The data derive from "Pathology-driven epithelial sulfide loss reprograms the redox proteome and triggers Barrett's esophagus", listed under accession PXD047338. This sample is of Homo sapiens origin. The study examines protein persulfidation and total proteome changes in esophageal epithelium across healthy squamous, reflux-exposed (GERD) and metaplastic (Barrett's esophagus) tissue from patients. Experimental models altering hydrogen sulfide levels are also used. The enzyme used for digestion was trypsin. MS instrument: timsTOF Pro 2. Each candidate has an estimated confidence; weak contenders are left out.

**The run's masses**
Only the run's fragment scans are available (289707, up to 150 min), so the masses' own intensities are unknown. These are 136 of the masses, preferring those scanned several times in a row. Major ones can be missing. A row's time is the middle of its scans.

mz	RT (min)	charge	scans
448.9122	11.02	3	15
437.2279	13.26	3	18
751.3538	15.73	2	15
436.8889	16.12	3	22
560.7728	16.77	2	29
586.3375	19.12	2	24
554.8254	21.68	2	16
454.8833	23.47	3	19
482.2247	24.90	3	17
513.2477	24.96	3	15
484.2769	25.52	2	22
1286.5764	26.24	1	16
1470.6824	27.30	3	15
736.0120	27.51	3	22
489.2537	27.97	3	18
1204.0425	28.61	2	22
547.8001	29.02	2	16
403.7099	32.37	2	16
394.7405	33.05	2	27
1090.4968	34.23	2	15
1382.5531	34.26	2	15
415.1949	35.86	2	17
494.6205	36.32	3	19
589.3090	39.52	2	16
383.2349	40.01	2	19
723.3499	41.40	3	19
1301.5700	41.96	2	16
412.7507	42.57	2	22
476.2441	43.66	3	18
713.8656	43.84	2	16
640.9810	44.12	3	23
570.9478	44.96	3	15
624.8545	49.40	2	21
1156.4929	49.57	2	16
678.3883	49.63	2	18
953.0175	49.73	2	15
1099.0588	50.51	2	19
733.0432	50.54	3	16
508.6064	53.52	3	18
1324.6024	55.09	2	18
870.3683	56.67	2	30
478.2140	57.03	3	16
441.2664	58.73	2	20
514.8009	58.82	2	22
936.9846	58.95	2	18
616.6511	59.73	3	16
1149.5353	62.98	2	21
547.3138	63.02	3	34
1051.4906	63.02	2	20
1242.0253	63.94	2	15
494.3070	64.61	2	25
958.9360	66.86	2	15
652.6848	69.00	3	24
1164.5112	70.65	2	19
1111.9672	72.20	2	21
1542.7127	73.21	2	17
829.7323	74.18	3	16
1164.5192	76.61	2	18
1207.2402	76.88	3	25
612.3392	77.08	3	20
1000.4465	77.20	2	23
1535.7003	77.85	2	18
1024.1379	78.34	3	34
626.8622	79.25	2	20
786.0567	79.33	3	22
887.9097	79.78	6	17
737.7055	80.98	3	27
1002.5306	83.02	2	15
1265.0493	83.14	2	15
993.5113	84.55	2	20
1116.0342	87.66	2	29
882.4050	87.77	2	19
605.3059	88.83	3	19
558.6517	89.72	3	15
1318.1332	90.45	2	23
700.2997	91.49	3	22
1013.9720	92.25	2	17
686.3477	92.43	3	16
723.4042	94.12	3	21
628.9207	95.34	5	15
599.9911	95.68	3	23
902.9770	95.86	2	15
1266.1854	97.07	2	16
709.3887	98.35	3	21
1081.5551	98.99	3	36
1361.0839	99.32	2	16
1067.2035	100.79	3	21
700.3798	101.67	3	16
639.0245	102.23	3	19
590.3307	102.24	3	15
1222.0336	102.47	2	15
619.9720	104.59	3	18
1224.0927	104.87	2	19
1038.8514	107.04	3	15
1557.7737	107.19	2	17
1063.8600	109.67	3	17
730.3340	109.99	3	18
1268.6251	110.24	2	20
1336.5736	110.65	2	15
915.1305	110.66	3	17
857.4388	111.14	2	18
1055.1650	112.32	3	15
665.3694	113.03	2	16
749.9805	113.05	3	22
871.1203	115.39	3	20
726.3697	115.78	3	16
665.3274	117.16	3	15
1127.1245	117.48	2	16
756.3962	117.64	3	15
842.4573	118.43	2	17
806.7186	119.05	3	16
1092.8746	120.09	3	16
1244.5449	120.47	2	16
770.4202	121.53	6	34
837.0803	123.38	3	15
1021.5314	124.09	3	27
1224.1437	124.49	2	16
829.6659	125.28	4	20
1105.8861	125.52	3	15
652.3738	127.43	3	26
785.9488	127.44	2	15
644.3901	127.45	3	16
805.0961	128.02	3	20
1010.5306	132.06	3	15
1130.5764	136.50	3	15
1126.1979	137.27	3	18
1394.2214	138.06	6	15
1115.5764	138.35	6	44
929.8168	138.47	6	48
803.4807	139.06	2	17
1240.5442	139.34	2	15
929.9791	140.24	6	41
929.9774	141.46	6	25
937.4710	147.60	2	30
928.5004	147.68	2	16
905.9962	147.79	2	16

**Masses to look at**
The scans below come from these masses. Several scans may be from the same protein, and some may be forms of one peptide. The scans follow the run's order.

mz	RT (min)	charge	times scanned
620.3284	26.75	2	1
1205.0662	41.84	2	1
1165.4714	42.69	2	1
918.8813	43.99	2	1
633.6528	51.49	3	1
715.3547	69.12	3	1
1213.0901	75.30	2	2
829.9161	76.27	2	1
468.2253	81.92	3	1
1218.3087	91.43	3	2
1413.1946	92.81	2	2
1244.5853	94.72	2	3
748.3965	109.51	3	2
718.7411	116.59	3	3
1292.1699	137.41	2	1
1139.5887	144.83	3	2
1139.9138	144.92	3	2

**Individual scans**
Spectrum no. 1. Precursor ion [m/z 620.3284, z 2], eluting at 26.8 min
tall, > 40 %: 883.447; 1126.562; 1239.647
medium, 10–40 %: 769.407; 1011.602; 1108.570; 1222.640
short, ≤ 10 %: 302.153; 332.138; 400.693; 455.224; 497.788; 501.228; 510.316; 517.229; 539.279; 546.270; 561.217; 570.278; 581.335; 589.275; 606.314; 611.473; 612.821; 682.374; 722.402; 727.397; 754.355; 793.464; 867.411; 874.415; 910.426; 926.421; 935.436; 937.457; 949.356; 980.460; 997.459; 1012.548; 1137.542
Plausible peptides:
  IDKNSTASYLK [99%]
Annotated peaks:
* 1239.647 = parent
* 883.447 = y8
* 1126.562 = y10
* 769.407 = y7
* 1108.570 = y10-H2O
* 682.374 = y6
* 581.335 = y5
* 400.693 = b8-NH3²⁺
* 980.460 = b9

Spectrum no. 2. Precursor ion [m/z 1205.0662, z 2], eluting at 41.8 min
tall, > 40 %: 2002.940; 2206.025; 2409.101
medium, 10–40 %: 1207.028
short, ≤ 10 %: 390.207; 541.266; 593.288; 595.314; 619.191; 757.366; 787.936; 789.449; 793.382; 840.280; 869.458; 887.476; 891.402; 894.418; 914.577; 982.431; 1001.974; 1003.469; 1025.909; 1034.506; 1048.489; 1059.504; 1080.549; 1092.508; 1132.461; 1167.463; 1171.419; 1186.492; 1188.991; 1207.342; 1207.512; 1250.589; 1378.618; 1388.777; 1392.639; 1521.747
Plausible peptides: none found

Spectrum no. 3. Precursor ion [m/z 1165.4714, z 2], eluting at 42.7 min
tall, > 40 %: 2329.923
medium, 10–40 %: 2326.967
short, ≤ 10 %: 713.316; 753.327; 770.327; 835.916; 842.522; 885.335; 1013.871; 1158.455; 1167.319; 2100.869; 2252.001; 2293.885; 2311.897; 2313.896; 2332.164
Plausible peptides:
  NDPDSALGN[+0.9840]GSGEFSQNSM[+15.9949]EEK [35%]
  NDPDSALGNGSGEFSQN[+0.9840]SM[+15.9949]EEK [10%]
  something else [55%]
The doubt is over which residue is modified.
Annotated peaks (top candidate):
* 2329.923 = parent
* 2100.869 = y20
* 713.316 = b7
* 770.327 = b8

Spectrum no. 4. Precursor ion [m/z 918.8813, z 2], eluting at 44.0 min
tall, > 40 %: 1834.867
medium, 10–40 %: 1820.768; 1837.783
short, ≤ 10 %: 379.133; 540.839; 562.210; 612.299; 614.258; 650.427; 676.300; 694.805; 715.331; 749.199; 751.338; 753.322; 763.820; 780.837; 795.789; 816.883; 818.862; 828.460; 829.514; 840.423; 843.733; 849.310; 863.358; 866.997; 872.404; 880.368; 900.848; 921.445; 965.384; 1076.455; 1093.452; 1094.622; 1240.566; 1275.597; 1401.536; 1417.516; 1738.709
Plausible peptides:
  QSSLT[+79.9663]FQSSDPEQM[+15.9949]R [25%]
  QSS[+79.9663]LTFQSSDPEQM[+15.9949]R [10%]
  QS[+79.9663]SLTFQSSDPEQM[+15.9949]R [5%]
  something else [60%]
The doubt is over which residue is modified.
Annotated peaks (top candidate):
* 1093.452 = y9
* 965.384 = y8
* 676.300 = y5

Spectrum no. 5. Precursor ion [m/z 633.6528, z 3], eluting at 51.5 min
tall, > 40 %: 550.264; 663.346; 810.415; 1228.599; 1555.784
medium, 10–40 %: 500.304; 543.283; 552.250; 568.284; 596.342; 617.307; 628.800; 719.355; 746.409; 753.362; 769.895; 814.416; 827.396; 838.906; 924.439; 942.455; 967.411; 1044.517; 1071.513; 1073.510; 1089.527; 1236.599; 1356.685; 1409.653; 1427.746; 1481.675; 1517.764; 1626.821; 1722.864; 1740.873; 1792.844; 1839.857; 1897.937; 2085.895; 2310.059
Plausible peptides:
  ASNAQAKPSSFFLQM[+15.9949]QK [99%]
Annotated peaks:
* 663.346 = y5
* 1555.784 = y13
* 1228.599 = y10
* 810.415 = y6
* 550.264 = y4
* 1626.821 = y14
* 1740.873 = y15
* 1356.685 = y11
* 1089.527 = b11
* 1722.864 = y15-H2O
* 924.439 = b10-H2O
* 942.455 = b10
* 1071.513 = b11-H2O
* 1044.517 = y8
* 769.895 = y13-NH3²⁺
* 1427.746 = y12
* 1236.599 = b12

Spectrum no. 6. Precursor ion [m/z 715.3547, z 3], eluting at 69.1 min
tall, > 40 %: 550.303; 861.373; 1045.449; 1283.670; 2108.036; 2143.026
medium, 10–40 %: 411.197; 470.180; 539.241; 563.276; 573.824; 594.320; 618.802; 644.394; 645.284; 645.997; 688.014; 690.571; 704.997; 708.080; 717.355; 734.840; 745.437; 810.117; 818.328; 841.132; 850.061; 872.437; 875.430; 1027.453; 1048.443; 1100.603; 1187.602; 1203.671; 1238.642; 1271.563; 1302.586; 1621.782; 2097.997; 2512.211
Plausible peptides:
  EAERDM[+15.9949]LPSPEQTLSPLSK [90%]
Annotated peaks:
* 1045.449 = b9
* 550.303 = y10²⁺
* 1283.670 = y12
* 861.373 = b7
* 745.437 = y7
* 644.394 = y6
* 539.241 = internal PSPEQ
* 1271.563 = b11
* 1027.453 = b9-H2O

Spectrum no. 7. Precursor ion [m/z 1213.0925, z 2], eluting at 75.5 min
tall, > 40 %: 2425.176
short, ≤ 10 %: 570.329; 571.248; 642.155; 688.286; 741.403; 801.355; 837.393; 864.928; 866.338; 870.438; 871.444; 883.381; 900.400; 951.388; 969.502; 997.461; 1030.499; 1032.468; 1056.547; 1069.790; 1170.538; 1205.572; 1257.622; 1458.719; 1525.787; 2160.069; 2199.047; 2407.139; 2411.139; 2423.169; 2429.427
Plausible peptides:
  NLNNDTEVPTASISVEGNPALNR [90%]
Annotated peaks:
* 2425.176 = parent
* 900.400 = b8
* 1525.787 = y15
* 883.381 = b8-NH3
* 570.329 = y5
* 741.403 = y7
* 969.502 = y9
* 1056.547 = y10
* 870.438 = y8
* 571.248 = b5
* 997.461 = b9

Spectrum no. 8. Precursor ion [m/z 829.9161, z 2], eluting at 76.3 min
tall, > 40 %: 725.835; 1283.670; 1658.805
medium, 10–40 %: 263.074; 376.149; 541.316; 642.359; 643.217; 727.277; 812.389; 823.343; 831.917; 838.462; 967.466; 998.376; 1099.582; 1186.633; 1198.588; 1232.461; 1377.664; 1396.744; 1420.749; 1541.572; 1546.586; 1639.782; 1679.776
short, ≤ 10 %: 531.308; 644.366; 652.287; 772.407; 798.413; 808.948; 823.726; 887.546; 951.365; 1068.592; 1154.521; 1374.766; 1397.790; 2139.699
Plausible peptides:
  DM[+15.9949]LPSPEQTLSPLSK [90%]
Annotated peaks:
* 1283.670 = y12
* 1658.805 = parent
* 1099.582 = y10
* 1396.744 = y13
* 263.074 = b2
* 1186.633 = y11
* 376.149 = b3
* 531.308 = y5
* 772.407 = y14²⁺

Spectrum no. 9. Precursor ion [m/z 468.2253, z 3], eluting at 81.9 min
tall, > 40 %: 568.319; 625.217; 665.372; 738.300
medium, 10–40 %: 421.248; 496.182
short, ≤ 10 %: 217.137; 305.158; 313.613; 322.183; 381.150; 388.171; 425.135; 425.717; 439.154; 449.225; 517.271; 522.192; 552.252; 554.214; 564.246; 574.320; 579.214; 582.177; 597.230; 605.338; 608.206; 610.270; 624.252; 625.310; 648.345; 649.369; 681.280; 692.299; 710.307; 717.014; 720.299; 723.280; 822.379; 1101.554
Plausible peptides:
  ADHGDELPFVFR [99%]
Annotated peaks:
* 665.372 = y5
* 568.319 = y4
* 625.217 = b6
* 738.300 = b7
* 496.182 = b5
* 421.248 = y3
* 720.299 = b7-H2O
* 381.150 = b4
* 648.345 = y5-NH3
* 710.307 = a7
* 305.158 = y2-NH3
* 439.154 = internal HGDE
* 322.183 = y2
* 425.135 = internal DHGD

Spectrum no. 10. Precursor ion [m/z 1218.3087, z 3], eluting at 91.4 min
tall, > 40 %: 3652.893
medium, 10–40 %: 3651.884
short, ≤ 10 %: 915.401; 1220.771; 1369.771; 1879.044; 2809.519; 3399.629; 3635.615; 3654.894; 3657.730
Plausible peptides:
  TDDDVIGQAPAEASPPPIAPKPVTIPASQVSTQNLK [60%]
  something else [40%]
Annotated peaks:
* 3652.893 = parent
* 915.401 = b9
* 1369.771 = y27²⁺
* 1879.044 = y18
* 2809.519 = y28

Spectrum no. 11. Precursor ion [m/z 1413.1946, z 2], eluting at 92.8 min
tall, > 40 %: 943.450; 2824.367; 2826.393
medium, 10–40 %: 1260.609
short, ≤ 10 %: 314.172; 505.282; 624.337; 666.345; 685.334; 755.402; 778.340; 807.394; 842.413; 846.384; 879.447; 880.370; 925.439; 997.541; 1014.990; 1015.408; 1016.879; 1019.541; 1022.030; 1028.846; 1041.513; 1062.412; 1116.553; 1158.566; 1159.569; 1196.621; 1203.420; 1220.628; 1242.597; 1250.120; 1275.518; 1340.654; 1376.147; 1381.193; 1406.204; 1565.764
Plausible peptides:
  EAEALLQSM[+15.9949]GLTPESPIVPPPM[+15.9949]SPSSK [60%]
  something else [40%]
Annotated peaks:
* 943.450 = y9
* 1260.609 = b12
* 1340.654 = b13-NH3
* 1159.569 = b11
* 879.447 = y9-CH4SO
* 755.402 = b7
* 842.413 = b8
* 314.172 = internal EAL
* 1565.764 = y15
* 925.439 = y9-H2O
* 1242.597 = b12-H2O
* 1381.193 = parent-CH4SO²⁺

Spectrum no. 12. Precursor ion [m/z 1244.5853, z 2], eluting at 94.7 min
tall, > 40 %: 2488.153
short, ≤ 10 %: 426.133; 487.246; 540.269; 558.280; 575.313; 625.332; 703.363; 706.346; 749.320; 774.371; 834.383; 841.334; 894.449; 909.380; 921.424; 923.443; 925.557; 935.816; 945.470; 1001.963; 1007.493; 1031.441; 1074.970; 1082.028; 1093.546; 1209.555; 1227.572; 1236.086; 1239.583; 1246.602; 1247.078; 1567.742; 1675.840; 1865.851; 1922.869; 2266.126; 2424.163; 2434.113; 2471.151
Plausible peptides:
  SSQALAFESSAGIFM[+15.9949]GNAGATGLER [90%]
Annotated peaks:
* 2488.153 = parent
* 1236.086 = parent-NH3²⁺
* 575.313 = y5
* 921.424 = b9
* 1239.583 = y12
* 945.470 = y10
* 834.383 = b8
* 1093.546 = y22²⁺
* 487.246 = b5
* 558.280 = b6
* 703.363 = y7
* 540.269 = b6-H2O
* 1567.742 = y16

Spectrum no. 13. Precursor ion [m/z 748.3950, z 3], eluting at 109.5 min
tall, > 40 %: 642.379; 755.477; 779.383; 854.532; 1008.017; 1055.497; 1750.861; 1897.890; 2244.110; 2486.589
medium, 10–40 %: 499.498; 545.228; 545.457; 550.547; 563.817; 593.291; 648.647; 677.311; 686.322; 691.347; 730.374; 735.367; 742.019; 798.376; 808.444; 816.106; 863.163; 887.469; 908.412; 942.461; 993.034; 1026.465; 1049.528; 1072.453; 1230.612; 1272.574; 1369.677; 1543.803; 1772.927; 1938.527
Plausible peptides:
  ENM[+15.9949]IDKDVELSVVLPGDIIK [60%]
  something else [40%]
Annotated peaks:
* 854.532 = y8
* 642.379 = y6
* 755.477 = y7
* 686.322 = b12-H2O²⁺
* 1272.574 = b11-H2O
* 1072.453 = b9-H2O

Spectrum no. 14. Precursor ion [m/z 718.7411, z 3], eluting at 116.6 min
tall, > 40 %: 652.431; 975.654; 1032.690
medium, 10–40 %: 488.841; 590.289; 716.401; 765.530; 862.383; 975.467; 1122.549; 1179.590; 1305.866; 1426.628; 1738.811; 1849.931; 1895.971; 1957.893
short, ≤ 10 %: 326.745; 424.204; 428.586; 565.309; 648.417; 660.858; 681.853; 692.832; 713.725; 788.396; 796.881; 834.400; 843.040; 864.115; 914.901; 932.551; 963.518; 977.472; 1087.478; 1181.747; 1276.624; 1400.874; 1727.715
Plausible peptides:
  TKVM[+15.9949]QEEIFGPILPIVPVK [90%]
Annotated peaks:
* 652.431 = y6
* 975.654 = y9
* 1032.690 = y10
* 1179.590 = b10
* 862.383 = b7
* 975.467 = b8
* 590.289 = b10²⁺
* 765.530 = y7
* 1122.549 = b9
* 1276.624 = b11
* 834.400 = a7

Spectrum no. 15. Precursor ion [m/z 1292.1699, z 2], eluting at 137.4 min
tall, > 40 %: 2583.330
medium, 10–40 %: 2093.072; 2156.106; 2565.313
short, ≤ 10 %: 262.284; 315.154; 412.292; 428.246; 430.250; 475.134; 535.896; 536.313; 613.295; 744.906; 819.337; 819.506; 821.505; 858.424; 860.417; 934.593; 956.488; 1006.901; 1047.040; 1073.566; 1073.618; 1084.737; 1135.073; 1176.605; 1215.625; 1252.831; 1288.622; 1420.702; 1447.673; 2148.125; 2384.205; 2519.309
Plausible peptides:
  VTNIPQGM[+15.9949]VTDQFGM[+15.9949]IGLLTFIR [90%]
Annotated peaks:
* 2156.106 = y19
* 819.506 = y7
* 1135.073 = y20²⁺
* 956.488 = b9
* 428.246 = b4
* 536.313 = y4
* 1447.673 = b13

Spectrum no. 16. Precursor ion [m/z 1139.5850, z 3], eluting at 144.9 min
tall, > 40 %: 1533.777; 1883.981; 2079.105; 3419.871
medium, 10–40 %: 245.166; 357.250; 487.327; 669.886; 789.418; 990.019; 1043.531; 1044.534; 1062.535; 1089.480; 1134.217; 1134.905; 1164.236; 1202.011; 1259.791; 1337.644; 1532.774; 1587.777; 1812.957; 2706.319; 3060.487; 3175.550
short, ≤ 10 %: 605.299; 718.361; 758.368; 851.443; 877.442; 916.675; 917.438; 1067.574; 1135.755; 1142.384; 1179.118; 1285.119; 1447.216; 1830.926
Plausible peptides:
  HPQELLASADFQPVPSIVGVNNNEFGWLIPK [60%]
  something else [40%]
Annotated peaks:
* 1883.981 = y17
* 1533.777 = b14
* 1337.644 = b12
* 3060.487 = b28
* 789.418 = b7
* 357.250 = y3
* 1812.957 = b17-H2O
* 1062.535 = b10
* 1043.531 = b20²⁺
* 1830.926 = b17
* 758.368 = b14-H2O²⁺
* 605.299 = b5

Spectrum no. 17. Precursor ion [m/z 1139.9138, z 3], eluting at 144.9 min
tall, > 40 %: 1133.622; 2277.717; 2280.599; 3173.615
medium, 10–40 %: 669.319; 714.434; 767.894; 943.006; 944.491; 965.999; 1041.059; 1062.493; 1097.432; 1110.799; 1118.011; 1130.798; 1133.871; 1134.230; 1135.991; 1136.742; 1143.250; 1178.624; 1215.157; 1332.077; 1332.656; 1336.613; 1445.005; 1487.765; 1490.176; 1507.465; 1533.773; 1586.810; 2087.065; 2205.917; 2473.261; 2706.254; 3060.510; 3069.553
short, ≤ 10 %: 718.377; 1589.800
Plausible peptides: no confident match

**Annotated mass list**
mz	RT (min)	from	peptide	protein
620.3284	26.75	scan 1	IDKNSTASYLK	COBLL1
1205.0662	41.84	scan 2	unknown	-
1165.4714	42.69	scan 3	NDPDSALGN[+0.9840]GSGEFSQNSM[+15.9949]EEK (only a guess)	COBLL1, if the peptide is right
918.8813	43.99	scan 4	QSSLT[+79.9663]FQSSDPEQM[+15.9949]R (only a guess)	COBLL1, if the peptide is right
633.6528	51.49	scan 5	ASNAQAKPSSFFLQM[+15.9949]QK	COBLL1
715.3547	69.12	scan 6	EAERDM[+15.9949]LPSPEQTLSPLSK	COBLL1
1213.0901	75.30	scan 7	NLNNDTEVPTASISVEGNPALNR	DYNC1I2
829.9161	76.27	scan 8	DM[+15.9949]LPSPEQTLSPLSK	COBLL1
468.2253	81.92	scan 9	ADHGDELPFVFR	CES2
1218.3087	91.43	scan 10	TDDDVIGQAPAEASPPPIAPKPVTIPASQVSTQNLK (uncertain)	COBLL1, if the peptide is right
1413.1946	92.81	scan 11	EAEALLQSM[+15.9949]GLTPESPIVPPPM[+15.9949]SPSSK (uncertain)	a variant or close relative of DYNC1I2, if the peptide is right
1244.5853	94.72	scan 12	SSQALAFESSAGIFM[+15.9949]GNAGATGLER	COL15A1
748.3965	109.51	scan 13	ENM[+15.9949]IDKDVELSVVLPGDIIK (uncertain)	COBLL1, if the peptide is right
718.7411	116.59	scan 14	TKVM[+15.9949]QEEIFGPILPIVPVK	ALDH3A2
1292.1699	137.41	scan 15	VTNIPQGM[+15.9949]VTDQFGM[+15.9949]IGLLTFIR	CNOT2
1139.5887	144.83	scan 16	HPQELLASADFQPVPSIVGVNNNEFGWLIPK (uncertain)	CES2, if the peptide is right
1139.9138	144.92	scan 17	unknown	-

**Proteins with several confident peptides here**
- Scans 1, 5, 6 and 8: 4 peptides of Cordon-bleu protein-like 1 (COBLL1, Q53SF7). These scans cover residues 692-702, 857-873 and 903-921 of its 1128 residues. Scans 3, 4, 10 and 13 may belong here too.